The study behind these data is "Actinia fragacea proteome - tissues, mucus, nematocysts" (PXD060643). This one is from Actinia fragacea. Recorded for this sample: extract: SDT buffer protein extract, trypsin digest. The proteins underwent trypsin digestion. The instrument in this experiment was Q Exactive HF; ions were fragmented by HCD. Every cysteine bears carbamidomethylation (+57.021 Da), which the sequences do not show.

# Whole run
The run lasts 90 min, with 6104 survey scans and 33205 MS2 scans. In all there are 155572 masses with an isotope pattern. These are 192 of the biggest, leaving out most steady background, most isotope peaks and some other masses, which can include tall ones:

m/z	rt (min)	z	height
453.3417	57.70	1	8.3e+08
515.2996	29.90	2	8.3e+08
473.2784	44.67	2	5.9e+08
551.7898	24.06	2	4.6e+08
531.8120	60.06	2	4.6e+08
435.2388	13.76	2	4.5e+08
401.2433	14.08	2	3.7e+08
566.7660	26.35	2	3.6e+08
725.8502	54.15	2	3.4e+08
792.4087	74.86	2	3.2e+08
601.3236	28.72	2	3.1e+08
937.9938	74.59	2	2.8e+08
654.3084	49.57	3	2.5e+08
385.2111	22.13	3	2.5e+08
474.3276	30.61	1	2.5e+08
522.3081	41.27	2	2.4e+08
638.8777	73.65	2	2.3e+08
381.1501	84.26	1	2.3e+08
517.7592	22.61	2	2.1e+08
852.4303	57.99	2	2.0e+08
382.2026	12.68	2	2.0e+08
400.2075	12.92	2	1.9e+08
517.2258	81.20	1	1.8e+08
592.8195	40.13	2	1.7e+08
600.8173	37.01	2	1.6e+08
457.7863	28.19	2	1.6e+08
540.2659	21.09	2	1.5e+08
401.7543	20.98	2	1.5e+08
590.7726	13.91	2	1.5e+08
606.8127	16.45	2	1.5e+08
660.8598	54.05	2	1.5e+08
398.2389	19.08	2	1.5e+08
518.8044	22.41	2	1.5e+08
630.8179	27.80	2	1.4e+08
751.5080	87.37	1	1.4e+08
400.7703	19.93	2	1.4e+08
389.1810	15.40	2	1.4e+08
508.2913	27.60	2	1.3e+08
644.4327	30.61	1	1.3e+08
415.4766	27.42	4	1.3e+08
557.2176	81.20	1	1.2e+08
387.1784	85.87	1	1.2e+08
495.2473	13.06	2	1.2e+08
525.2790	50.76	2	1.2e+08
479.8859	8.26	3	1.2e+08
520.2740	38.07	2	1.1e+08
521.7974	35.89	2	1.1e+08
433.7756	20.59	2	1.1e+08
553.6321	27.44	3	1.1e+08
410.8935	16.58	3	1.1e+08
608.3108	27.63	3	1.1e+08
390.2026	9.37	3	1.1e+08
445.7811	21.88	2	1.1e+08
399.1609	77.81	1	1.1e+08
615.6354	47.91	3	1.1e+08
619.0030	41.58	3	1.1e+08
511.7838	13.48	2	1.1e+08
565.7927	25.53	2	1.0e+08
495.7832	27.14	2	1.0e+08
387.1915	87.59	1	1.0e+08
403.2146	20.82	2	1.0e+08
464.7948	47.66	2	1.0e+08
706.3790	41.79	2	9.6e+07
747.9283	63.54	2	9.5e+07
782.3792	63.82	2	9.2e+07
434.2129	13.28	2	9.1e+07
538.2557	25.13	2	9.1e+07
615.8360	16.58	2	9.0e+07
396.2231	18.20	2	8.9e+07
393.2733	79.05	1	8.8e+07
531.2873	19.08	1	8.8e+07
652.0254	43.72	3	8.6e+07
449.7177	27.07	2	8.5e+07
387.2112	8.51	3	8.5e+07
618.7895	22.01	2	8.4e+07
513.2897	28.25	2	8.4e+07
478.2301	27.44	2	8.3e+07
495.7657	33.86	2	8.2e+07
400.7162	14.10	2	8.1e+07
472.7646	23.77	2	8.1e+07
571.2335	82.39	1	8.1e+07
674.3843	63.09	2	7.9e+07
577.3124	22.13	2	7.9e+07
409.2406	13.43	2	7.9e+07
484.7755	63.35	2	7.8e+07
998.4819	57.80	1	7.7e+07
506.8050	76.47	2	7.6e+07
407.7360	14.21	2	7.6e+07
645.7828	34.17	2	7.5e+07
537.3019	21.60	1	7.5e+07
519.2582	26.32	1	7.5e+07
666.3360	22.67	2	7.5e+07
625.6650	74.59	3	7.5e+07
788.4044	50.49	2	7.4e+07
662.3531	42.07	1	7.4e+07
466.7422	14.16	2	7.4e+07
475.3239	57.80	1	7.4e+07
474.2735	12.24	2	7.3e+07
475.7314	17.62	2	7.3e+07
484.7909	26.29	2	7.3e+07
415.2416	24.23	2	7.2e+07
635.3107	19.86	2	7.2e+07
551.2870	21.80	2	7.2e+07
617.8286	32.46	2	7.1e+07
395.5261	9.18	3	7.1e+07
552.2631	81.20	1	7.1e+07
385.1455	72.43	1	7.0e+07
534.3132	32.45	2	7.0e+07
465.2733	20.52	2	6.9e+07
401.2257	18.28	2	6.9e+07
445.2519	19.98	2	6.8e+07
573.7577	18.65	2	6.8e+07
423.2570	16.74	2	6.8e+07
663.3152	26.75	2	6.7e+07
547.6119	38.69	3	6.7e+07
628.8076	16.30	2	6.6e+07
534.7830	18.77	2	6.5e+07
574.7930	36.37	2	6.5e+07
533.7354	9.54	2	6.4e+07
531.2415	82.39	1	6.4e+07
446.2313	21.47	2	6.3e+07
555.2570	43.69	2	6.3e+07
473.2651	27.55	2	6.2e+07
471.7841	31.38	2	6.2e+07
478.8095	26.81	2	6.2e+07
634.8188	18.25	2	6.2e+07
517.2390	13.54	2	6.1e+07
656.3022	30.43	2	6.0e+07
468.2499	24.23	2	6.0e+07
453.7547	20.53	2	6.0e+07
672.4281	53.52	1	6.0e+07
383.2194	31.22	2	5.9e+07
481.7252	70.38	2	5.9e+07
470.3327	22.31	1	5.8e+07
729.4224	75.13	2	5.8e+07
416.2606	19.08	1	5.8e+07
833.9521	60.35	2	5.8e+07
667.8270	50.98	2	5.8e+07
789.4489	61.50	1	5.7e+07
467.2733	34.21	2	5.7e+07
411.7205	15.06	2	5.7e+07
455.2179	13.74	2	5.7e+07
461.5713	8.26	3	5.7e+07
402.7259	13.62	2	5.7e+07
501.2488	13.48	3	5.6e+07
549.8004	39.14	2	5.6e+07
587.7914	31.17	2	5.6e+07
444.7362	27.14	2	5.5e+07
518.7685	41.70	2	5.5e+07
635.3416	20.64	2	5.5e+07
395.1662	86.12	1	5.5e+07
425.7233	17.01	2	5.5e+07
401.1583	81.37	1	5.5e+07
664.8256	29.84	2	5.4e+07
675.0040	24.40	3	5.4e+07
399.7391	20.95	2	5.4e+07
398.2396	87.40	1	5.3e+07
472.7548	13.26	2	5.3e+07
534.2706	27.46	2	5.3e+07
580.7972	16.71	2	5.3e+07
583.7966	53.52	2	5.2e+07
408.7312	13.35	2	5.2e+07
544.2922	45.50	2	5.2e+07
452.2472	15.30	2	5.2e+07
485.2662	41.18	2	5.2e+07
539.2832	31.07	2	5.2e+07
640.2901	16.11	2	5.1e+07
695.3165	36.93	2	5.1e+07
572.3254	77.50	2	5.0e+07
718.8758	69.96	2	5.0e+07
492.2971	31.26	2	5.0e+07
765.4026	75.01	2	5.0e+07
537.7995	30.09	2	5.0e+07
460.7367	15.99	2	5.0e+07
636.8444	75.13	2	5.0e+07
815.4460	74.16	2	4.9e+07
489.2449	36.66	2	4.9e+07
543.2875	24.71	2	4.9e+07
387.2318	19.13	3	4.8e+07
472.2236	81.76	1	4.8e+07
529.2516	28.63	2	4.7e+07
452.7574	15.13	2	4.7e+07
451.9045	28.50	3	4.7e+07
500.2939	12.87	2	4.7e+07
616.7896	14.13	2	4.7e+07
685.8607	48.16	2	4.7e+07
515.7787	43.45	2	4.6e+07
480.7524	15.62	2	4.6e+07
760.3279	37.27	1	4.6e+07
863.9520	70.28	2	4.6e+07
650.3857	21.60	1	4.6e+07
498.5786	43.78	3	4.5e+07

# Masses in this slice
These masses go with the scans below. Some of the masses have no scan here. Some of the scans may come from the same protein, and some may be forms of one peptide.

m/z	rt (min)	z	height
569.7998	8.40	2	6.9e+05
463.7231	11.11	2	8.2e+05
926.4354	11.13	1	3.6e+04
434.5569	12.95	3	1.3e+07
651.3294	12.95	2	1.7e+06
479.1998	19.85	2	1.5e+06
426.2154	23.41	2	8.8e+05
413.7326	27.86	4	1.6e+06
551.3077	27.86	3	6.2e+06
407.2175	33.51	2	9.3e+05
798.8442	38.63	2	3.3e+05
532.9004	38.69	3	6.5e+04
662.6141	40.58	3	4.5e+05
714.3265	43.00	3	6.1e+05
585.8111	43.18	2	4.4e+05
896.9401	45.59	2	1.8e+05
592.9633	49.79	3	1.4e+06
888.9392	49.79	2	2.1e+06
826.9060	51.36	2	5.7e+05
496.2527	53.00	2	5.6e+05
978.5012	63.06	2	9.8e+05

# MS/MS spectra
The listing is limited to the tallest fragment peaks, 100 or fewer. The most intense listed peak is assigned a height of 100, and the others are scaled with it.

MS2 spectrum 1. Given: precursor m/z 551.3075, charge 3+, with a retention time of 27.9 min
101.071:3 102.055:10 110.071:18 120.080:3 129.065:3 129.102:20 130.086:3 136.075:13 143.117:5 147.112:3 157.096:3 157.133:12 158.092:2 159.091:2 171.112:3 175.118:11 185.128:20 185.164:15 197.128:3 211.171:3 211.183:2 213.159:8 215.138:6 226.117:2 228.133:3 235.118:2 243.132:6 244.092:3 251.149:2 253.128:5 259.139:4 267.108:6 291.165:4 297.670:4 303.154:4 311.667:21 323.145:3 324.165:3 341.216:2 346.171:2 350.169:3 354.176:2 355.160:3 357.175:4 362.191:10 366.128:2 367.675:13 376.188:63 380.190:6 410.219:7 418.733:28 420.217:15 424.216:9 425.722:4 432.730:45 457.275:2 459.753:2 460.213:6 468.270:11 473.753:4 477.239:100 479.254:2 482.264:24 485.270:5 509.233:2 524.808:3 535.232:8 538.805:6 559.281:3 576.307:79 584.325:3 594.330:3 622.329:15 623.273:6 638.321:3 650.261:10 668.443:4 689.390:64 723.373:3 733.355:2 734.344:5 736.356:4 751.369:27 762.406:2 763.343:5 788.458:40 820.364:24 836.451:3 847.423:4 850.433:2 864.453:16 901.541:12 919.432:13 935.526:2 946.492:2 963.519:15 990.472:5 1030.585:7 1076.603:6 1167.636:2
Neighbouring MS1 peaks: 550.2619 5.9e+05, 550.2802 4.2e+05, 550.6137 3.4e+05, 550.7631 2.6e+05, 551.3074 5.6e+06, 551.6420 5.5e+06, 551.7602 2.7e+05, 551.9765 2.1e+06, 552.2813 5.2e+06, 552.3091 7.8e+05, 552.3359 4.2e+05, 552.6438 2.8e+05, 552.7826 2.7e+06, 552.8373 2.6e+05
Putative IDs:
#1 KNEIHEIVLVGGSTR - 0.99
Protein: Endoplasmic reticulum chaperone BIP (LOC116298213, A0A6P8IAZ2, Actinia tenebrosa)
Peak identities: 102.055 [E immonium]; 110.071 [H immonium]; 129.102 [internal-VG-CO]; 157.096 [internal-VG]; 158.092 [y1-NH3]; 175.118 [y1]; 185.164 [internal-IV-CO]; 213.159 [internal-IV]; 215.138 [internal-EI-CO]; 226.117 [b2-NH3]; 243.132 [internal-EI]; 244.092 [internal-NE]; 251.149 [internal-IH]; 259.139 [y2-NH3]; 267.108 [internal-HE]; 303.154 [b5-NH3(2+)]; 311.667 [b5(2+)]; 346.171 [y3-NH3]; 354.176 [b3-H2O]; 355.160 [b3-NH3]; 357.175 [internal-NEI]; 367.675 [b6-NH3(2+)]; 376.188 [b6(2+)]; 380.190 [internal-EIH]; 420.217 [y4]; 424.216 [b7-NH3(2+)]; 432.730 [b7(2+)]; 457.275 [a4]; 460.213 [y5-NH3]; 473.753 [b8-NH3(2+)]; 477.239 [y5]; 482.264 [b8(2+)]; 485.270 [b4]; 509.233 [internal-EIHE]; 538.805 [b9(2+)]; 559.281 [y6-NH3]; 576.307 [y6]; 584.325 [y11(2+)]; 594.330 [a5]; 622.329 [b5]; 689.390 [y7]; 723.373 [a6]; 733.355 [b6-H2O]; 734.344 [b6-NH3]; 751.369 [b6]; 762.406 [y14(2+)]; 788.458 [y8]; 847.423 [b7-NH3]; 864.453 [b7]; 901.541 [y9]; 935.526 [a8]; 946.492 [b8-NH3]; 963.519 [b8]; 1030.585 [y10]; 1076.603 [b9]; 1167.636 [y11]

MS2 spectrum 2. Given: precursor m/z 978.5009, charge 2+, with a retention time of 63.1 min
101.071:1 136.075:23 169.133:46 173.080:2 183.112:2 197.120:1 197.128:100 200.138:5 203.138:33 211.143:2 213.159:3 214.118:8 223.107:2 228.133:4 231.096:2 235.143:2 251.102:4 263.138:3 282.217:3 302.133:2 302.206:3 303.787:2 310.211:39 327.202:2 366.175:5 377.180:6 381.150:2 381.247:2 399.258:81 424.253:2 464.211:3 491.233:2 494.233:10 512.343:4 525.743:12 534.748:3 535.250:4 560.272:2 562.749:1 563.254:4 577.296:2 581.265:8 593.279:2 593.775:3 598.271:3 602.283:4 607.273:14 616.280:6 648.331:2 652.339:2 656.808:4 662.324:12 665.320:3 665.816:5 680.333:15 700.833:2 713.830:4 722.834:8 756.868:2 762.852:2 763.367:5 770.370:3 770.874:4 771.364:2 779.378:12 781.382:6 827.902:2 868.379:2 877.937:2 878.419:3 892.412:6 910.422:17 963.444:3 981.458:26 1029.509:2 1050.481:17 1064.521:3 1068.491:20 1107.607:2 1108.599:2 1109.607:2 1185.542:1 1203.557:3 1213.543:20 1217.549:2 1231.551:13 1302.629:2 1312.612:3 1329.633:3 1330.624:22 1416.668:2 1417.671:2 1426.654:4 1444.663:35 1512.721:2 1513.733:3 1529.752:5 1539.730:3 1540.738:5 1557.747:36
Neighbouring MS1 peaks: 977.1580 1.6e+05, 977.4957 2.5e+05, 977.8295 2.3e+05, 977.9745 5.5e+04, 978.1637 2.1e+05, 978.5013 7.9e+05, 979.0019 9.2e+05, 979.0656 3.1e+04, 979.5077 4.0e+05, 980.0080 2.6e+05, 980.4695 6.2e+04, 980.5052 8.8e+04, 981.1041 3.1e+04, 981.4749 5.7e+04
Putative IDs:
#1 IDHQSVTEASYVNIPVIA - 0.99
Protein: Small ribosomal subunit protein uS2 (LOC116294281, A0A6P8HMW0, Actinia tenebrosa)
Peak identities: 101.071 [Q immonium]; 136.075 [Y immonium]; 169.133 [internal-PV-CO]; 197.128 [internal-PV]; 200.138 [internal-NI-CO]; 203.138 [y2]; 211.143 [internal-IP]; 213.159 [internal-VI]; 214.118 [internal-VN]; 223.107 [internal-SY-CO]; 228.133 [internal-NI]; 231.096 [internal-TE]; 235.143 [internal-YV-CO]; 251.102 [internal-SY]; 263.138 [internal-YV]; 302.133 [internal-TEA]; 302.206 [y3]; 310.211 [internal-IPV]; 327.202 [internal-VNI]; 366.175 [b3]; 377.180 [internal-YVN]; 381.150 [internal-DHQ]; 381.247 [y4-H2O]; 399.258 [y4]; 424.253 [internal-VNIP]; 464.211 [internal-SYVN]; 491.233 [b9(2+)]; 494.233 [b4]; 512.343 [y5]; 525.743 [b10-H2O(2+)]; 534.748 [b10(2+)]; 563.254 [b5-H2O]; 581.265 [b5]; 607.273 [b11-H2O(2+)]; 616.280 [b11(2+)]; 652.339 [a6]; 656.808 [b12-H2O(2+)]; 662.324 [b6-H2O]; 665.816 [b12(2+)]; 680.333 [b6]; 713.830 [b13-H2O(2+)]; 722.834 [b13(2+)]; 763.367 [b7-H2O]; 770.370 [b14-H2O(2+)]; 770.874 [b14-H2O(2+)+i]; 779.378 [b14(2+)]; 781.382 [b7]; 827.902 [b15(2+)]; 892.412 [b8-H2O]; 910.422 [b8]; 963.444 [b9-H2O]; 981.458 [b9]; 1050.481 [b10-H2O]; 1068.491 [b10]; 1203.557 [a11]; 1213.543 [b11-H2O]; 1231.551 [b11]; 1302.629 [a12]; 1312.612 [b12-H2O]; 1330.624 [b12]; 1416.668 [a13]; 1417.671 [a13+i]; 1426.654 [b13-H2O]; 1444.663 [b13]; 1529.752 [a14]; 1539.730 [b14-H2O]; 1540.738 [b14-H2O+i]; 1557.747 [b14]

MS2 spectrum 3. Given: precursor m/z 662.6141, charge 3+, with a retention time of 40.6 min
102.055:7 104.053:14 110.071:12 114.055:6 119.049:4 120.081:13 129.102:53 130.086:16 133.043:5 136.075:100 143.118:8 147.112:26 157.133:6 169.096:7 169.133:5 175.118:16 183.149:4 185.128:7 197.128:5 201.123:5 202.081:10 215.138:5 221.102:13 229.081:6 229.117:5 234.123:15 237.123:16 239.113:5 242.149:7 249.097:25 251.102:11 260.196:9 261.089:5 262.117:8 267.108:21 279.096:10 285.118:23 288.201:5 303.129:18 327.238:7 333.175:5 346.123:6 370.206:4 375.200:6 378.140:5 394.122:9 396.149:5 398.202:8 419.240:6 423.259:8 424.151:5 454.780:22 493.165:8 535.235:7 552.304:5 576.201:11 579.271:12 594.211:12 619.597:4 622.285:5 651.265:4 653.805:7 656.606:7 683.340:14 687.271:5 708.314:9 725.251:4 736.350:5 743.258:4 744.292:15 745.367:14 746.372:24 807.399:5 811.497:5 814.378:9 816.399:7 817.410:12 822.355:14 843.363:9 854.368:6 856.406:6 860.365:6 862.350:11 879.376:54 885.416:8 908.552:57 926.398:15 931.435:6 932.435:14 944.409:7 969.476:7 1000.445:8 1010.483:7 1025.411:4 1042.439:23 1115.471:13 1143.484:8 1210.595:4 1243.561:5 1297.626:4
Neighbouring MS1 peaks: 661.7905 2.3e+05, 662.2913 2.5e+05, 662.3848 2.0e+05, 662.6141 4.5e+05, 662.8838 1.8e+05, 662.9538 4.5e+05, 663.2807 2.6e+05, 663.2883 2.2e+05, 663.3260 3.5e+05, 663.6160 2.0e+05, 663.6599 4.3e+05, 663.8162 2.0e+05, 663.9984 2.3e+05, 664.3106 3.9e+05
Putative IDs:
#1 EHEDTMKDDAMMEYLK - 0.99
Protein: Radixin-like (LOC116303168, A0A6P8IQI0, Actinia tenebrosa)
Peak identities: 102.055 [a1]; 104.053 [M immonium]; 110.071 [H immonium]; 129.102 [y1-H2O]; 130.086 [y1-NH3]; 136.075 [Y immonium]; 147.112 [y1]; 239.113 [a2]; 249.097 [b2-H2O]; 260.196 [y2]; 267.108 [b2]; 346.123 [internal-EDT]; 378.140 [b3-H2O]; 396.149 [b3]; 423.259 [y3]; 424.151 [internal-MEY]; 493.165 [b4-H2O]; 552.304 [y4]; 594.211 [b5-H2O]; 619.597 [y15(3+)]; 622.285 [y10(2+)]; 656.606 [parent-H2O(3+)]; 683.340 [y5]; 725.251 [b6-H2O]; 743.258 [b6]; 814.378 [y6]; 860.365 [y14(2+)]; 885.416 [y7]; 1000.445 [y8]; 1115.471 [y9]; 1243.561 [y10]

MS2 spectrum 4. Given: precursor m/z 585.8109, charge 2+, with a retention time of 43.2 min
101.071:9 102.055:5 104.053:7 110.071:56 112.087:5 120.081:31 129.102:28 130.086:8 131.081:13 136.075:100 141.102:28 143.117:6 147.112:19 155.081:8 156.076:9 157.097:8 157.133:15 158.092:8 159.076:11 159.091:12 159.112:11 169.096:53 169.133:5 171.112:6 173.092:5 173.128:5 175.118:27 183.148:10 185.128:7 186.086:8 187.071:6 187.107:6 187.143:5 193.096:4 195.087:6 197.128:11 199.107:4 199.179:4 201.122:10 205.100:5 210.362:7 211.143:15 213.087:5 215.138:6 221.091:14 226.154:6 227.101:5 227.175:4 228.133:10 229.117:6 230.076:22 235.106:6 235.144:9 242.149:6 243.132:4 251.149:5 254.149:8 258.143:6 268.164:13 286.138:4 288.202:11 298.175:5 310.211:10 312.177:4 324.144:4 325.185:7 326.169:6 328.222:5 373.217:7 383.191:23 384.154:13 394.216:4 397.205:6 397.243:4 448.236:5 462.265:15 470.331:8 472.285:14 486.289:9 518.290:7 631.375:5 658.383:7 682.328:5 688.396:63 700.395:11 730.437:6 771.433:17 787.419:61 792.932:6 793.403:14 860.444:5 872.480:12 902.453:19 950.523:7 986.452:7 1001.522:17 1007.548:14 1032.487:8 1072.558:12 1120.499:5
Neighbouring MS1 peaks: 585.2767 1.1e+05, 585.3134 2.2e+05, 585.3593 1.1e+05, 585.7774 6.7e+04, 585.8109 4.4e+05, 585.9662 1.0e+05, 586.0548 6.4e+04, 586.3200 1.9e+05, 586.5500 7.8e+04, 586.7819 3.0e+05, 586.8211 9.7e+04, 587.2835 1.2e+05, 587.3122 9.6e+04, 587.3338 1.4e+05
Putative IDs:
#1 YGYVGIETIR - 0.99
Protein: Uncharacterized protein LOC116299931 (LOC116299931, A0A6P8IB86, Actinia tenebrosa)
Peak identities: 102.055 [E immonium]; 112.087 [R-NH3 immonium]; 136.075 [Y immonium]; 158.092 [y1-NH3]; 175.118 [y1]; 193.096 [a2]; 221.091 [b2]; 288.202 [y2]; 384.154 [b3]; 518.290 [y4]; 631.375 [y5]; 688.396 [y6]; 950.523 [y8]; 1007.548 [y9]

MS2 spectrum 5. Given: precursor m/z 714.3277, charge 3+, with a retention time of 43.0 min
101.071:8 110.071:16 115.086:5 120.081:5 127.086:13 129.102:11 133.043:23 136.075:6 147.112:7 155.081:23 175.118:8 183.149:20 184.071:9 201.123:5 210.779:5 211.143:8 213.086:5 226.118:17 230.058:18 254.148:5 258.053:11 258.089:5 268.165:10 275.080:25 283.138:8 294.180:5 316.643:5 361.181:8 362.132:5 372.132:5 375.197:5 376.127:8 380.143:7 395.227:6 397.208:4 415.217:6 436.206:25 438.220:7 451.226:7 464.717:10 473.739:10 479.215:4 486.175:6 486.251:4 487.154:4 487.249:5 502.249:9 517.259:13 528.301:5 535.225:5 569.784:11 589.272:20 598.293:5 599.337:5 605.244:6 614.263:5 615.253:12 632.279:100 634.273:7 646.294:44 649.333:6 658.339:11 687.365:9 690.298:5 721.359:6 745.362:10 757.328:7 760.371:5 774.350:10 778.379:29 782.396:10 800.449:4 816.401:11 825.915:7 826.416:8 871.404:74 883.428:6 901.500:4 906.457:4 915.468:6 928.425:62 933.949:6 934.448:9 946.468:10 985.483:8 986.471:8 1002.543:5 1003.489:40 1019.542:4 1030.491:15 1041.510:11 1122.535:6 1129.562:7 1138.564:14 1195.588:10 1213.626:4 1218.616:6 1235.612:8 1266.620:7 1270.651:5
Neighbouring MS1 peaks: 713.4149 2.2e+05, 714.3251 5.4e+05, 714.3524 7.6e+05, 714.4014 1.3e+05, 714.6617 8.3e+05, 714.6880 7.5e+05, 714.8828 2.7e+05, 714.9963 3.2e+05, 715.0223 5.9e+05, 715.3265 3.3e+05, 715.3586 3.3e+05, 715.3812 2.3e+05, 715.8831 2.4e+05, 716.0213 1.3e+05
Putative IDs:
#1 CNTDSPLSHVDVAIPCNNK - 0.99
Protein: Small ribosomal subunit protein uS2 (LOC116294281, A0A6P8HMW0, Actinia tenebrosa)
Peak identities: 110.071 [H immonium]; 129.102 [y1-H2O]; 133.043 [a1]; 147.112 [y1]; 258.053 [b2-NH3]; 275.080 [b2]; 316.643 [y5(2+)]; 372.132 [internal-PCN]; 375.197 [y3]; 376.127 [b3]; 451.226 [internal-HVDV]; 486.175 [internal-PCNN]; 535.225 [y4]; 605.244 [b11-NH3(2+)]; 615.253 [y5-NH3]; 632.279 [y5]; 690.298 [b13-NH3(2+)]; 745.362 [y6]; 782.396 [y14(2+)]; 816.401 [y7]; 825.915 [y15(2+)]; 826.416 [y15(2+)+i]; 883.428 [y16(2+)]; 915.468 [y8]; 933.949 [y17(2+)]; 934.448 [y17(2+)+i]; 1030.491 [y9]; 1129.562 [y10]; 1266.620 [y11]

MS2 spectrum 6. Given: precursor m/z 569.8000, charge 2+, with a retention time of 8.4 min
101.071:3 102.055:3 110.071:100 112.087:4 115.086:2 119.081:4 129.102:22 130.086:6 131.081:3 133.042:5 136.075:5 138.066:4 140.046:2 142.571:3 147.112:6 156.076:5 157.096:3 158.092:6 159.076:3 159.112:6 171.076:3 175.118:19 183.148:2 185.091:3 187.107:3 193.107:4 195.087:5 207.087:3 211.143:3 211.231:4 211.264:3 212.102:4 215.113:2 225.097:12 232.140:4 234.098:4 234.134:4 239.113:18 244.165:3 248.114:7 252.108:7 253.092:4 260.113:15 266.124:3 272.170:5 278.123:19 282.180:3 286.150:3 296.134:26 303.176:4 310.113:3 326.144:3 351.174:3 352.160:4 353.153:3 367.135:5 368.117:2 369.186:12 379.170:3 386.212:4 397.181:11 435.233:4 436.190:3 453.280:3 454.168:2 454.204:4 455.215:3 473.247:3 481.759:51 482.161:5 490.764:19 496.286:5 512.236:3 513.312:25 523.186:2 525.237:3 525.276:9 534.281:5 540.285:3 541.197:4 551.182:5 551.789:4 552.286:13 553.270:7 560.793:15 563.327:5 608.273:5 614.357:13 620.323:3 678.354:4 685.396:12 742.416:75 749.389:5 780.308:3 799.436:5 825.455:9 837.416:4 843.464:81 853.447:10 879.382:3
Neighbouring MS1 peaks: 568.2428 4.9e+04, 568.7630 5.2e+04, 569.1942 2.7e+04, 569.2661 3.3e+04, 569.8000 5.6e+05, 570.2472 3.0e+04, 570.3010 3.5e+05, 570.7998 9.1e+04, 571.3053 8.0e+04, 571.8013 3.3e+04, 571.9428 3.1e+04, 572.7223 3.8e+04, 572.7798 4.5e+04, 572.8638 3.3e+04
Putative IDs:
#1 ASHTGATPIAGR - 0.99
Protein: Small ribosomal subunit protein uS2 (LOC116294281, A0A6P8HMW0, Actinia tenebrosa)
Peak identities: 110.071 [H immonium]; 112.087 [R-NH3 immonium]; 131.081 [a2]; 158.092 [y1-NH3]; 159.076 [b2]; 175.118 [y1]; 183.148 [internal-PI-CO]; 207.087 [internal-SH-H2O]; 211.143 [internal-PI]; 215.113 [y2-NH3]; 225.097 [internal-SH]; 232.140 [y2]; 239.113 [internal-HT]; 278.123 [b3-H2O]; 282.180 [internal-PIA]; 286.150 [y3-NH3]; 296.134 [b3]; 303.176 [y3]; 326.144 [internal-SHT]; 369.186 [a4]; 379.170 [b4-H2O]; 397.181 [b4]; 436.190 [b5-H2O]; 454.204 [b5]; 481.759 [y10-H2O(2+)]; 490.764 [y10(2+)]; 496.286 [y5-NH3]; 513.312 [y5]; 525.237 [b6]; 525.276 [y11-H2O(2+)]; 534.281 [y11(2+)]; 560.793 [parent-H2O(2+)]; 608.273 [b7-H2O]; 614.357 [y6]; 685.396 [y7]; 742.416 [y8]; 825.455 [y9-H2O]; 843.464 [y9]

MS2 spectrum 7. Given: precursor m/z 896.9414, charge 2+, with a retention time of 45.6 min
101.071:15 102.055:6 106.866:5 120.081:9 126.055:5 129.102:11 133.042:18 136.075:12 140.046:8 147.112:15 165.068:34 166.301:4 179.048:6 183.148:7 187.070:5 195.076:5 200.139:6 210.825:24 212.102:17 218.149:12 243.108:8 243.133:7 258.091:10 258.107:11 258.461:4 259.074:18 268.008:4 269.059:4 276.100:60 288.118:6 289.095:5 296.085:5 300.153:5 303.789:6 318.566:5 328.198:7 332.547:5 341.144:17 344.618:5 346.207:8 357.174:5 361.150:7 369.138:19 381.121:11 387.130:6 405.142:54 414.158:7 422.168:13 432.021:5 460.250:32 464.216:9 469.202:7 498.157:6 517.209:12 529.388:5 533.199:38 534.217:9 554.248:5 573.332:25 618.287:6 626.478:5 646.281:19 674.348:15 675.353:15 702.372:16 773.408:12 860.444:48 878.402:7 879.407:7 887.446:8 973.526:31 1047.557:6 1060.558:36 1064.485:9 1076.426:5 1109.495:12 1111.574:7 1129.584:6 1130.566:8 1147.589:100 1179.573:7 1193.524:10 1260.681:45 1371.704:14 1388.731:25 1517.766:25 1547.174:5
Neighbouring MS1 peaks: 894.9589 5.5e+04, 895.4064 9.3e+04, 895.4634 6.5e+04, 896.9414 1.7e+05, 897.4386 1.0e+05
Putative IDs:
#1 M(+15.99)QEQLSSLSAELNQAK - 0.99
Protein: Radixin-like (LOC116303168, A0A6P8IQI0, Actinia tenebrosa)
Peak identities: 101.071 [Q immonium]; 102.055 [E immonium]; 129.102 [y1-H2O]; 147.112 [y1]; 200.139 [y2-H2O]; 212.102 [b2-CH4SO]; 218.149 [y2]; 243.108 [internal-NQ]; 243.133 [internal-EL]; 258.091 [b2-H2O]; 258.107 [internal-QE]; 259.074 [b2-NH3]; 276.100 [b2]; 288.118 [internal-SAE]; 328.198 [y3-H2O]; 341.144 [b3-CH4SO]; 346.207 [y3]; 357.174 [internal-ELN]; 387.130 [b3-H2O]; 405.142 [b3]; 460.250 [y4]; 469.202 [b4-CH4SO]; 533.199 [b4]; 573.332 [y5]; 618.287 [a5]; 646.281 [b5]; 702.372 [y6]; 773.408 [y7]; 860.444 [y8]; 973.526 [y9]; 1060.558 [y10]; 1129.584 [y11-H2O]; 1130.566 [y11-NH3]; 1147.589 [y11]; 1260.681 [y12]; 1371.704 [y13-NH3]; 1388.731 [y13]; 1517.766 [y14]

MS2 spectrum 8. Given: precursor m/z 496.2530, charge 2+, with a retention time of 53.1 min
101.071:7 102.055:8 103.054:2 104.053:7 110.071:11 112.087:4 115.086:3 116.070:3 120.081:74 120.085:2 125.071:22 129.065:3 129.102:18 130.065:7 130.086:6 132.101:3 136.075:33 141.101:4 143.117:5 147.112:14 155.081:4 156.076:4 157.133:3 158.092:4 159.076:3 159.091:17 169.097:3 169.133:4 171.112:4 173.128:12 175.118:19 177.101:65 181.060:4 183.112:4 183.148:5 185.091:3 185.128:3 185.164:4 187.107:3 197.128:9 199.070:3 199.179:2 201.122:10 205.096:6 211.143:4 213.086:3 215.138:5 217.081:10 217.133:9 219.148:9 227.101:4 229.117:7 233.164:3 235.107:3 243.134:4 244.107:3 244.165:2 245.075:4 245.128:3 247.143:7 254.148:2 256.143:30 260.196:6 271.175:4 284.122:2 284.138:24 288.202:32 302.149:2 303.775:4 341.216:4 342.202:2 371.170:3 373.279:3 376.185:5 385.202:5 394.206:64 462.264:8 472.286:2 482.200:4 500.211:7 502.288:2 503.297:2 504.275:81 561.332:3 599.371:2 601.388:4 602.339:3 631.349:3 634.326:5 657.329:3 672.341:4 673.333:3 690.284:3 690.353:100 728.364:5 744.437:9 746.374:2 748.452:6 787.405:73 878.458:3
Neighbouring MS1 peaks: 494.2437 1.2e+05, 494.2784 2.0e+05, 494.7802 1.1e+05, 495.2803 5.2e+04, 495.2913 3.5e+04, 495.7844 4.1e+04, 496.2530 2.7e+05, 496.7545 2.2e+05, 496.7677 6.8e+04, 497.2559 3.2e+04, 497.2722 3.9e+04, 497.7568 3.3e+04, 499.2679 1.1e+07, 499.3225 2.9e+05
Putative IDs:
#1 GFPWSEIR - 0.98
Protein: Radixin-like (LOC116303168, A0A6P8IQI0, Actinia tenebrosa)
Peak identities: 102.055 [E immonium]; 112.087 [R-NH3 immonium]; 120.081 [F immonium]; 158.092 [y1-NH3]; 159.091 [W immonium]; 175.118 [y1]; 177.101 [a2]; 199.070 [internal-SE-H2O]; 205.096 [b2]; 215.138 [internal-EI-CO]; 217.081 [internal-SE]; 217.133 [internal-FP-CO]; 243.134 [internal-EI]; 245.128 [internal-FP]; 271.175 [y2-NH3]; 284.138 [b3-H2O]; 288.202 [y2]; 302.149 [b3]; 371.170 [internal-PWS]; 385.202 [y6-H2O(2+)]; 394.206 [y6(2+)]; 500.211 [internal-PWSE]; 504.275 [y4]; 672.341 [y5-H2O]; 673.333 [y5-NH3]; 690.353 [y5]; 787.405 [y6]

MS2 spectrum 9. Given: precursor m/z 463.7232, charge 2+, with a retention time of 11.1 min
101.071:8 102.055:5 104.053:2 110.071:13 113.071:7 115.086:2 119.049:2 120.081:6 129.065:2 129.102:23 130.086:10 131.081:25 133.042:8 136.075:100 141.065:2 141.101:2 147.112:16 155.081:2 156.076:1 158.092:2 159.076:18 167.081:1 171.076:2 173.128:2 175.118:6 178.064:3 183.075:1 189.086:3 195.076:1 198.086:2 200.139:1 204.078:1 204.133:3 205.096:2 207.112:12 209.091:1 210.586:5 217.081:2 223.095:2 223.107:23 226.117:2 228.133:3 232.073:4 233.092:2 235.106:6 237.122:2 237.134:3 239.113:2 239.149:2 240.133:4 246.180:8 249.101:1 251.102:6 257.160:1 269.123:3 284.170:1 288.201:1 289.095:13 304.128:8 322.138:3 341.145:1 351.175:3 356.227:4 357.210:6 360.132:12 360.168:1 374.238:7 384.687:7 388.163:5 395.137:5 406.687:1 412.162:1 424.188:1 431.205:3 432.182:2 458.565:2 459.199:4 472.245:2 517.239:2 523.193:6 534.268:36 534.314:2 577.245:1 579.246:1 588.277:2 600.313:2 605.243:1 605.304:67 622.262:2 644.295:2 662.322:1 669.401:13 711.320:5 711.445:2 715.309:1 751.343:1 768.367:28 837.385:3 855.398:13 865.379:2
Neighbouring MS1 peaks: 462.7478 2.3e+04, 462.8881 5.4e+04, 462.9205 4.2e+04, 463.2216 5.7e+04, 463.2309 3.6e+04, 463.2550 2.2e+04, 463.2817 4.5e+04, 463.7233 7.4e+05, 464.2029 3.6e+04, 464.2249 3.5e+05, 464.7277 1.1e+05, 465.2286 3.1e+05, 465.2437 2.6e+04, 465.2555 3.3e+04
Putative IDs:
#1 ASYACQVK - 0.99
Protein: Radixin-like (LOC116303168, A0A6P8IQI0, Actinia tenebrosa)
Peak identities: 101.071 [Q immonium]; 129.102 [y1-H2O]; 130.086 [y1-NH3]; 131.081 [a2]; 133.042 [C(cam) immonium]; 136.075 [Y immonium]; 141.065 [b2-H2O]; 147.112 [y1]; 159.076 [b2]; 200.139 [internal-QV-CO]; 204.078 [internal-AC-CO]; 207.112 [internal-YA-CO]; 223.107 [internal-SY-CO]; 228.133 [internal-QV]; 232.073 [internal-AC]; 233.092 [internal-SY-H2O]; 235.106 [internal-YA]; 246.180 [y2]; 251.102 [internal-SY]; 289.095 [internal-CQ]; 304.128 [b3-H2O]; 322.138 [b3]; 356.227 [y3-H2O]; 357.210 [y3-NH3]; 360.132 [internal-ACQ]; 374.238 [y3]; 384.687 [y6(2+)]; 388.163 [internal-CQV]; 395.137 [internal-YAC]; 459.199 [internal-ACQV]; 517.239 [y4-NH3]; 523.193 [internal-YACQ]; 534.268 [y4]; 588.277 [y5-NH3]; 605.304 [y5]; 751.343 [y6-NH3]; 768.367 [y6]; 837.385 [y7-H2O]; 855.398 [y7]

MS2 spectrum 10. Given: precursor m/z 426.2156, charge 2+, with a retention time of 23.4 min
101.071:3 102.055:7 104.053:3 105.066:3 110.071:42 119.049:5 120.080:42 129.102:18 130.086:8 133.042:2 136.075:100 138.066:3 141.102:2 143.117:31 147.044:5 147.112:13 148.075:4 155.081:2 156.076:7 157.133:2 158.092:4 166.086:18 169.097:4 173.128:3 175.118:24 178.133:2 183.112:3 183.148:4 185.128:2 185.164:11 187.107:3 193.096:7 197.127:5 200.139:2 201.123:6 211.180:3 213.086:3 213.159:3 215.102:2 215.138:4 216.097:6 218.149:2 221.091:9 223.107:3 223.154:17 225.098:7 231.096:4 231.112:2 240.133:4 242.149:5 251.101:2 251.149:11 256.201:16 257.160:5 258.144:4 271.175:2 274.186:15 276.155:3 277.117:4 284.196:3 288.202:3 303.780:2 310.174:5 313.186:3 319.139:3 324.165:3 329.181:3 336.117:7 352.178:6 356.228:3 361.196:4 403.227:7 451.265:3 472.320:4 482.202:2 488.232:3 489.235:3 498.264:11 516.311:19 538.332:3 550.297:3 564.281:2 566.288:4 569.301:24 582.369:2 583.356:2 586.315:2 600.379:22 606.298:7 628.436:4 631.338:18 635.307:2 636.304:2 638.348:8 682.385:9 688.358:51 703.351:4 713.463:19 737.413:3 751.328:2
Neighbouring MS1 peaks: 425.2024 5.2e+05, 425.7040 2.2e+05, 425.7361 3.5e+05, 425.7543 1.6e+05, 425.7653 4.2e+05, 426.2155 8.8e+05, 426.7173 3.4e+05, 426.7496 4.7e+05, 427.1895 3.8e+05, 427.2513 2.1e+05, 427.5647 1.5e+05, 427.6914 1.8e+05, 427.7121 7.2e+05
Putative IDs:
#1 YGDLEVR - 0.98
Protein: Uncharacterized protein LOC116299931 (LOC116299931, A0A6P8IB86, Actinia tenebrosa)
Peak identities: 102.055 [E immonium]; 136.075 [Y immonium]; 158.092 [y1-NH3]; 175.118 [y1]; 193.096 [a2]; 221.091 [b2]; 257.160 [y2-NH3]; 274.186 [y2]; 336.117 [b3]; 403.227 [y3]; 516.311 [y4]; 631.338 [y5]; 688.358 [y6]

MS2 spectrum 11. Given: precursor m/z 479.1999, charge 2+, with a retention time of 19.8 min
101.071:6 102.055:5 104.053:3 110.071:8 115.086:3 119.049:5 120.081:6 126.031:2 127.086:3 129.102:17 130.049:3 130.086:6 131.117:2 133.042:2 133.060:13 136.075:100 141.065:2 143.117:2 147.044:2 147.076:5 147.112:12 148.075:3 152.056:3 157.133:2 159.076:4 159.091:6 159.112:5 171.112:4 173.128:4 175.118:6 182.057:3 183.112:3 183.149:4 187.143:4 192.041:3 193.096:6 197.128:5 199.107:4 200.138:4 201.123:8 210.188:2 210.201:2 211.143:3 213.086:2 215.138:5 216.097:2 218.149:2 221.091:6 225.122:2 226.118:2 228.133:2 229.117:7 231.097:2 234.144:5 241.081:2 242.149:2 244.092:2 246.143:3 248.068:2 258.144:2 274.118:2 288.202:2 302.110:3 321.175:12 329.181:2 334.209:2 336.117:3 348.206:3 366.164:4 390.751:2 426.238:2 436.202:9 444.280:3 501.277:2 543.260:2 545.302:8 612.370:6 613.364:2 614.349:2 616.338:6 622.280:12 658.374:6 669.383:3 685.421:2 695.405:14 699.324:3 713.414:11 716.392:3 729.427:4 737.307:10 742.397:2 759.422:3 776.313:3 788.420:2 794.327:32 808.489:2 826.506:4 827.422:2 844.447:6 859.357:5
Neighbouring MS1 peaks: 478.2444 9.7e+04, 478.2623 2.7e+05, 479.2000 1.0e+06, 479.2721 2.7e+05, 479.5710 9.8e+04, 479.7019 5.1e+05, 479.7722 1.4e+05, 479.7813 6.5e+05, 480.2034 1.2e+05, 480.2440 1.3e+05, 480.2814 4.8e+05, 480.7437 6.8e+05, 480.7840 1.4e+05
Putative IDs:
#1 YGDWDSSK - 0.99
Protein: Radixin-like (LOC116303168, A0A6P8IQI0, Actinia tenebrosa)
Peak identities: 129.102 [y1-H2O]; 130.086 [y1-NH3]; 136.075 [Y immonium]; 147.112 [y1]; 159.091 [W immonium]; 193.096 [a2]; 221.091 [b2]; 234.144 [y2]; 274.118 [internal-DW-CO]; 302.110 [internal-DW]; 321.175 [y3]; 336.117 [b3]; 436.202 [y4]; 622.280 [y5]; 737.307 [y6]; 776.313 [y7-H2O]; 794.327 [y7]

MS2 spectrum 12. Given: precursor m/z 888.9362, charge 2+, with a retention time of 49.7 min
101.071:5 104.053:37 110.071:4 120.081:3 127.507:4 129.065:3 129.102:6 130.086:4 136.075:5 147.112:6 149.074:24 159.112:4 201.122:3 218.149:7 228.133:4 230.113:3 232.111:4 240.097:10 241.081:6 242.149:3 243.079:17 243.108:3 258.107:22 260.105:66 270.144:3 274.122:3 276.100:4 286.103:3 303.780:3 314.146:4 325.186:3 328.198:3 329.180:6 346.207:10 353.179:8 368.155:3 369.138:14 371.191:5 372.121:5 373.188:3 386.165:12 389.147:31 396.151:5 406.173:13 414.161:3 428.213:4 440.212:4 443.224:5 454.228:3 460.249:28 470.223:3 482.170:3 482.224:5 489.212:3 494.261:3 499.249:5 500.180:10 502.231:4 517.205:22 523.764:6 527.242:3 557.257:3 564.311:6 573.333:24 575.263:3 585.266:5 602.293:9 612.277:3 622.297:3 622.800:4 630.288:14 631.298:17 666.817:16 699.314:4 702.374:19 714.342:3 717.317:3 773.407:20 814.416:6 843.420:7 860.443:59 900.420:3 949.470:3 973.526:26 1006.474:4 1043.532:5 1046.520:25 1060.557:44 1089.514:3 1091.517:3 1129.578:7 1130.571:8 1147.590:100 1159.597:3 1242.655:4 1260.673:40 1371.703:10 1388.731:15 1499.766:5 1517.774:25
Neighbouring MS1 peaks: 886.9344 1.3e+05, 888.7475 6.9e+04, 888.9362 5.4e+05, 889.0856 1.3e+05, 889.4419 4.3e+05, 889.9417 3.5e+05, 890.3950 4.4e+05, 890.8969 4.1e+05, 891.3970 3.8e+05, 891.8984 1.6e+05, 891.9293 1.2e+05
Compared with scan 7, the neutral mass is about 16.01 Da lighter. Recurring here: that scan's y7, y8, y9, y10, y11, y12, y13 and y14.
Putative IDs:
#1 MQEQLSSLSAELNQAK - 0.90
Protein: Radixin-like (LOC116303168, A0A6P8IQI0, Actinia tenebrosa)
Peak identities: 101.071 [Q immonium]; 104.053 [M immonium]; 129.102 [y1-H2O]; 130.086 [y1-NH3]; 147.112 [y1]; 201.122 [y2-NH3]; 218.149 [y2]; 228.133 [internal-LN]; 230.113 [internal-QE-CO]; 232.111 [a2]; 240.097 [internal-QE-H2O]; 242.149 [internal-QL]; 243.079 [b2-NH3]; 243.108 [internal-NQ]; 258.107 [internal-QE]; 260.105 [b2]; 314.146 [internal-NQA]; 328.198 [y3-H2O]; 329.180 [y3-NH3]; 346.207 [y3]; 353.179 [internal-EQL-H2O]; 368.155 [internal-QEQ-H2O]; 371.191 [internal-EQL]; 372.121 [b3-NH3]; 386.165 [internal-QEQ]; 389.147 [b3]; 428.213 [internal-AELN]; 443.224 [y4-NH3]; 460.249 [y4]; 489.212 [a4]; 499.249 [internal-QEQL]; 500.180 [b4-NH3]; 517.205 [b4]; 573.333 [y5]; 602.293 [a5]; 612.277 [b5-H2O]; 630.288 [b5]; 699.314 [b6-H2O]; 702.374 [y6]; 717.317 [b6]; 773.407 [y7]; 814.416 [y15-H2O(2+)]; 843.420 [y8-NH3]; 860.443 [y8]; 973.526 [y9]; 1043.532 [y10-NH3]; 1060.557 [y10]; 1129.578 [y11-H2O]; 1130.571 [y11-NH3]; 1147.590 [y11]; 1242.655 [y12-H2O]; 1260.673 [y12]; 1371.703 [y13-NH3]; 1388.731 [y13]; 1499.766 [y14-H2O]; 1517.774 [y14]

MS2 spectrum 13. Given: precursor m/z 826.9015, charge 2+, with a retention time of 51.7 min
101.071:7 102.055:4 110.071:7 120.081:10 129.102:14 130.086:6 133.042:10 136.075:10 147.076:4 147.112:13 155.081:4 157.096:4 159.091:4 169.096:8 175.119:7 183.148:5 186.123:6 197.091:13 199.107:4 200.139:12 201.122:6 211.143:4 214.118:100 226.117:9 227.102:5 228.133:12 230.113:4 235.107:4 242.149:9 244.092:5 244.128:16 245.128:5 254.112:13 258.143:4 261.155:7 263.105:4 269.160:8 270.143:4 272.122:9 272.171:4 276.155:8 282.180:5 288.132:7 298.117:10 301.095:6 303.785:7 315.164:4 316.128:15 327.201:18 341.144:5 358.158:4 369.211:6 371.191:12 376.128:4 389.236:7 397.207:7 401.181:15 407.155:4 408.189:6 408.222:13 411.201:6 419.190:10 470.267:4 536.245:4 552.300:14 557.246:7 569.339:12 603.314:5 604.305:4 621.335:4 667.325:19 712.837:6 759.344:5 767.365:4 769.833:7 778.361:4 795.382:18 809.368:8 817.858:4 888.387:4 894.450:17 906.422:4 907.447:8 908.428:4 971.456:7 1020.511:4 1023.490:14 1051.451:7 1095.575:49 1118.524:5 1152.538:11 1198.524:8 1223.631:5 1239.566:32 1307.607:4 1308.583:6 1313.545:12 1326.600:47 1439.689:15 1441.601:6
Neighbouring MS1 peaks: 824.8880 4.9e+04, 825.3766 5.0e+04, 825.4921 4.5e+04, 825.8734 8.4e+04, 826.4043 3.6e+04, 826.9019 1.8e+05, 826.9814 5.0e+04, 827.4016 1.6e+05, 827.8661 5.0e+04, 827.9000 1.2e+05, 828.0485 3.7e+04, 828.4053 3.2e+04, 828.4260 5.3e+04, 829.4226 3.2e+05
Putative IDs:
#1 VNLSSEEVQDYLEK - 0.99
Protein: Prefoldin subunit 4 (LOC116289856, A0A6P8HBZ4, Actinia tenebrosa)
Peak identities: 101.071 [Q immonium]; 102.055 [E immonium]; 129.102 [y1-H2O]; 130.086 [y1-NH3]; 136.075 [Y immonium]; 147.112 [y1]; 186.123 [a2]; 197.091 [b2-NH3]; 200.139 [internal-NL-CO]; 201.122 [internal-LS]; 214.118 [b2]; 228.133 [internal-NL]; 244.092 [internal-QD]; 258.143 [y2-H2O]; 276.155 [y2]; 315.164 [internal-NLS]; 327.201 [b3]; 358.158 [internal-EEV]; 389.236 [y3]; 397.207 [b4-NH3]; 407.155 [internal-QDY]; 552.300 [y4]; 667.325 [y5]; 759.344 [b7]; 778.361 [y6-NH3]; 795.382 [y6]; 894.450 [y7]; 1023.490 [y8]; 1152.538 [y9]; 1239.566 [y10]; 1308.583 [y11-H2O]; 1326.600 [y11]; 1439.689 [y12]

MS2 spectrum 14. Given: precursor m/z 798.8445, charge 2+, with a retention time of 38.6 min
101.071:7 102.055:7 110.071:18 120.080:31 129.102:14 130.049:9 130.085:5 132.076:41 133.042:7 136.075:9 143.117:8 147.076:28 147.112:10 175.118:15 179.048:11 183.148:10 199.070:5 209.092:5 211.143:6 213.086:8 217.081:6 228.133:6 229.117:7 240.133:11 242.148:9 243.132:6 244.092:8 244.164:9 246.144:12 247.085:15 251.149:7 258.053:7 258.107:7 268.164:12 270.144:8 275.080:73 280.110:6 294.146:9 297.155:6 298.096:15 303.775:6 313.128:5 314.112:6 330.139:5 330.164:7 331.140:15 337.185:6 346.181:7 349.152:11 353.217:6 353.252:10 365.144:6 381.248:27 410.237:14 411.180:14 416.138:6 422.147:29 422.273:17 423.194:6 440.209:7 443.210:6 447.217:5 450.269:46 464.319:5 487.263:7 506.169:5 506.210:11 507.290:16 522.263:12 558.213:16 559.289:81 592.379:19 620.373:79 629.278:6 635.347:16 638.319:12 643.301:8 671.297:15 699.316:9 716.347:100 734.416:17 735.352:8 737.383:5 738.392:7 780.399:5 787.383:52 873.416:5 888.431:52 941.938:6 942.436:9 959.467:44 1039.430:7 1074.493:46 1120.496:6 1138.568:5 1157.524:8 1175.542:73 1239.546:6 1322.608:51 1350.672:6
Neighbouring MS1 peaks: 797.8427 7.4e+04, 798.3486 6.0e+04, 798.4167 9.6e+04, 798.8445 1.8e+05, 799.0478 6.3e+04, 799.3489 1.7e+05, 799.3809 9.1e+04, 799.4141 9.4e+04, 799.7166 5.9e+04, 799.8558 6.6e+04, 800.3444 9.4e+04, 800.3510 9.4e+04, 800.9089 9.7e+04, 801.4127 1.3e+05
Putative IDs:
#1 NCFTDATAPICGNR - 0.99
Protein: ADAM10 endopeptidase (LOC116291980, A0A6P8HQW9, Actinia tenebrosa)
Peak identities: 120.080 [F immonium]; 133.042 [C(cam) immonium]; 175.118 [y1]; 247.085 [a2]; 258.053 [b2-NH3]; 270.144 [internal-TAP]; 275.080 [b2]; 331.140 [internal-ICG]; 346.181 [y3]; 422.147 [b3]; 506.169 [b4-NH3]; 506.210 [y4]; 699.316 [y6-NH3]; 716.347 [y6]; 787.383 [y7]; 888.431 [y8]; 942.436 [y9-NH3]; 959.467 [y9]; 1074.493 [y10]; 1157.524 [y11-H2O]; 1175.542 [y11]; 1322.608 [y12]

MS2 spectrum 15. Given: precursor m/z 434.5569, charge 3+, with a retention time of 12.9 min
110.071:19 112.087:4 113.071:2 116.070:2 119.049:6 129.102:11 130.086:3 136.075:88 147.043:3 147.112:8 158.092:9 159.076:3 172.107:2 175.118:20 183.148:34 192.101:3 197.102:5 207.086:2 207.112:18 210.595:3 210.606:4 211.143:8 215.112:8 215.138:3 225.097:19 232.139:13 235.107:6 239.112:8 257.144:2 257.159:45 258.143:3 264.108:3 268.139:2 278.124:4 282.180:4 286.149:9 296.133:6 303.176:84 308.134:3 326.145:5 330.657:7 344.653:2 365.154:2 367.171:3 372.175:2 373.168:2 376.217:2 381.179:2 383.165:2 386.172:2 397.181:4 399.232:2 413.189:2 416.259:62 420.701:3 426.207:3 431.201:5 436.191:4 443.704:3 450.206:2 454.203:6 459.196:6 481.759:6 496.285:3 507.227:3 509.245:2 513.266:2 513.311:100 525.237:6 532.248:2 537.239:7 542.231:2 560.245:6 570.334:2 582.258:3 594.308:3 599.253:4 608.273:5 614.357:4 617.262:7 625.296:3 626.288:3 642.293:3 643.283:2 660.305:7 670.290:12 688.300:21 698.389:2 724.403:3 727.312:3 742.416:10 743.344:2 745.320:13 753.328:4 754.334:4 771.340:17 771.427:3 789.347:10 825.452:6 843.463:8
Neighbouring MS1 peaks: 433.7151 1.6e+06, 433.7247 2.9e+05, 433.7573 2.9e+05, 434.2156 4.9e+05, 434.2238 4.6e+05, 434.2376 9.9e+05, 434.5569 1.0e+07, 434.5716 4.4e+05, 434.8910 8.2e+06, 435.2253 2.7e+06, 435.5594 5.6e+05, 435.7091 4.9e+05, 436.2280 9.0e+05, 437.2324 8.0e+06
Relative to scan 6, this peptide measures about 163.06 Da heavier. The peaks in common include that scan's y1, y2, y3, y5, y6, y8 and y9. Moved by the same mass: scan 6's b3 to 459.196 (b4 here), b4 to 560.245 (b5 here), b5 to 617.262 (b6 here), b6 to 688.300 (b7 here).
Putative IDs:
#1 YASHTGATPIAGR - 0.99
Protein: Small ribosomal subunit protein uS2 (LOC116294281, A0A6P8HMW0, Actinia tenebrosa)
Peak identities: 110.071 [H immonium]; 112.087 [R-NH3 immonium]; 136.075 [Y immonium]; 158.092 [y1-NH3]; 159.076 [internal-AS]; 175.118 [y1]; 183.148 [internal-PI-CO]; 197.102 [internal-SH-CO]; 207.086 [internal-SH-H2O]; 207.112 [a2]; 211.143 [internal-PI]; 215.112 [y2-NH3]; 225.097 [internal-SH]; 232.139 [y2]; 235.107 [b2]; 239.112 [internal-HT]; 257.159 [y5(2+)]; 278.124 [internal-ASH-H2O]; 282.180 [internal-PIA]; 286.149 [y3-NH3]; 296.133 [internal-ASH]; 303.176 [y3]; 308.134 [internal-SHT-H2O]; 326.145 [internal-SHT]; 344.653 [b7(2+)]; 367.171 [internal-HTGA]; 383.165 [internal-SHTG]; 386.172 [b8-H2O(2+)]; 397.181 [internal-ASHT]; 399.232 [y4-NH3]; 416.259 [y4]; 431.201 [a4]; 443.704 [b9(2+)]; 459.196 [b4]; 481.759 [y10-H2O(2+)]; 496.285 [y5-NH3]; 513.311 [y5]; 532.248 [a5]; 542.231 [b5-H2O]; 560.245 [b5]; 599.253 [b6-H2O]; 614.357 [y6]; 617.262 [b6]; 660.305 [a7]; 670.290 [b7-H2O]; 688.300 [b7]; 724.403 [y8-H2O]; 742.416 [y8]; 771.340 [b8-H2O]; 789.347 [b8]; 825.452 [y9-H2O]; 843.463 [y9]

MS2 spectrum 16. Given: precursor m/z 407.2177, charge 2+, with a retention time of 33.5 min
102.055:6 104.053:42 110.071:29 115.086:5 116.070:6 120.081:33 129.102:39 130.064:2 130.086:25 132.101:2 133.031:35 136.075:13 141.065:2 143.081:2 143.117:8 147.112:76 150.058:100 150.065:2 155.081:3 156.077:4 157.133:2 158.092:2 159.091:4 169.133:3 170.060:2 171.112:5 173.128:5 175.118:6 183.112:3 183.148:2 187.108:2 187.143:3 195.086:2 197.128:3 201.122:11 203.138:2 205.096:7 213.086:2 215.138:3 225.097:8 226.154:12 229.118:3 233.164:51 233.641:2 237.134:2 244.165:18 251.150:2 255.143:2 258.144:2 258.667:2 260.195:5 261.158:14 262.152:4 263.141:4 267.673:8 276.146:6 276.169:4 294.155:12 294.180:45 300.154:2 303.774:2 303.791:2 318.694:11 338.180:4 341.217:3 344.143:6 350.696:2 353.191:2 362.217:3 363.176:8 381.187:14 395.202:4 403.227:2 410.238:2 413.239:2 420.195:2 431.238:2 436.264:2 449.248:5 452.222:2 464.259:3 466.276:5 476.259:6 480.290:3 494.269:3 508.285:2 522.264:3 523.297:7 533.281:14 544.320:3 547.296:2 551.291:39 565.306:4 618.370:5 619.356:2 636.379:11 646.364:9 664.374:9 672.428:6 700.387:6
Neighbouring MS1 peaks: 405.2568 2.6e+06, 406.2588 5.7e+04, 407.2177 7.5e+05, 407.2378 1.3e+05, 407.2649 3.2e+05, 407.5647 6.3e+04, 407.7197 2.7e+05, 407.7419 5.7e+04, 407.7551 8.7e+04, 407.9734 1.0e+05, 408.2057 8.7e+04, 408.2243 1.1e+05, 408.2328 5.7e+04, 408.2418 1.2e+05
Putative IDs:
#1 GVHSIGLM - 0.95
Protein: Small ribosomal subunit protein uS2 (LOC116294281, A0A6P8HMW0, Actinia tenebrosa)
Peak identities: 104.053 [M immonium]; 110.071 [H immonium]; 129.102 [a2]; 150.058 [y1]; 258.144 [internal-SIG]; 263.141 [y2]; 276.146 [b6(2+)]; 294.155 [b3]; 338.180 [internal-HSI]; 353.191 [a4]; 363.176 [b4-H2O]; 381.187 [b4]; 395.202 [internal-HSIG]; 466.276 [a5]; 476.259 [b5-H2O]; 494.269 [b5]; 523.297 [a6]; 533.281 [b6-H2O]; 551.291 [b6]; 636.379 [a7]; 646.364 [b7-H2O]; 664.374 [b7]

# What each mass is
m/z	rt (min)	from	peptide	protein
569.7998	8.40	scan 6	ASHTGATPIAGR	Small ribosomal subunit protein uS2 (A0A6P8HMW0)
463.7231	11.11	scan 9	ASYACQVK	Radixin-like (A0A6P8IQI0)
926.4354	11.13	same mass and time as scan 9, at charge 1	ASYACQVK	Radixin-like (A0A6P8IQI0)
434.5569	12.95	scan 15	YASHTGATPIAGR	Small ribosomal subunit protein uS2 (A0A6P8HMW0)
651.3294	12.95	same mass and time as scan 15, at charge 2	YASHTGATPIAGR	Small ribosomal subunit protein uS2 (A0A6P8HMW0)
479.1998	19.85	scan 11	YGDWDSSK	Radixin-like (A0A6P8IQI0)
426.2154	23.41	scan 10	YGDLEVR	Uncharacterized protein LOC116299931 (A0A6P8IB86)
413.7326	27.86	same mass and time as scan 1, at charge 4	KNEIHEIVLVGGSTR	Endoplasmic reticulum chaperone BIP (A0A6P8IAZ2)
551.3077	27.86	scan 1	KNEIHEIVLVGGSTR	Endoplasmic reticulum chaperone BIP (A0A6P8IAZ2)
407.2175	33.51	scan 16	GVHSIGLM	Small ribosomal subunit protein uS2 (A0A6P8HMW0)
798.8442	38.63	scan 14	NCFTDATAPICGNR	ADAM10 endopeptidase (A0A6P8HQW9)
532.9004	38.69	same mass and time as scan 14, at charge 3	NCFTDATAPICGNR	ADAM10 endopeptidase (A0A6P8HQW9)
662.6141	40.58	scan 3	EHEDTMKDDAMMEYLK	Radixin-like (A0A6P8IQI0)
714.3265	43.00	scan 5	CNTDSPLSHVDVAIPCNNK	Small ribosomal subunit protein uS2 (A0A6P8HMW0)
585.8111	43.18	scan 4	YGYVGIETIR	Uncharacterized protein LOC116299931 (A0A6P8IB86)
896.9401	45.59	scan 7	M(+15.99)QEQLSSLSAELNQAK	Radixin-like (A0A6P8IQI0)
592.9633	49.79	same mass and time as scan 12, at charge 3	MQEQLSSLSAELNQAK	Radixin-like (A0A6P8IQI0)
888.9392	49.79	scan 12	MQEQLSSLSAELNQAK	Radixin-like (A0A6P8IQI0)
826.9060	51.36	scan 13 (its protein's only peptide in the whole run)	VNLSSEEVQDYLEK	Prefoldin subunit 4 (A0A6P8HBZ4) (rests on one peptide)
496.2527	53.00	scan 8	GFPWSEIR	Radixin-like (A0A6P8IQI0)
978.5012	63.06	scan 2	IDHQSVTEASYVNIPVIA	Small ribosomal subunit protein uS2 (A0A6P8HMW0)

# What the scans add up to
- Scans 2, 5, 6, 15 and 16: 5 peptides of Small ribosomal subunit protein uS2 (LOC116294281, A0A6P8HMW0, Actinia tenebrosa). These scans cover residues 90-102, 129-146 and 148-174 of its 323 residues.
- Scans 3, 7, 8, 9, 11 and 12: 5 peptides of Radixin-like (LOC116303168, A0A6P8IQI0, Actinia tenebrosa). These scans cover residues 126-141, 174-189, 235-242 and 500-515 of its 559 residues.
- Scans 4 and 10: 2 peptides of Uncharacterized protein LOC116299931 (LOC116299931, A0A6P8IB86, Actinia tenebrosa). These scans cover residues 93-99 and 419-428 of its 532 residues.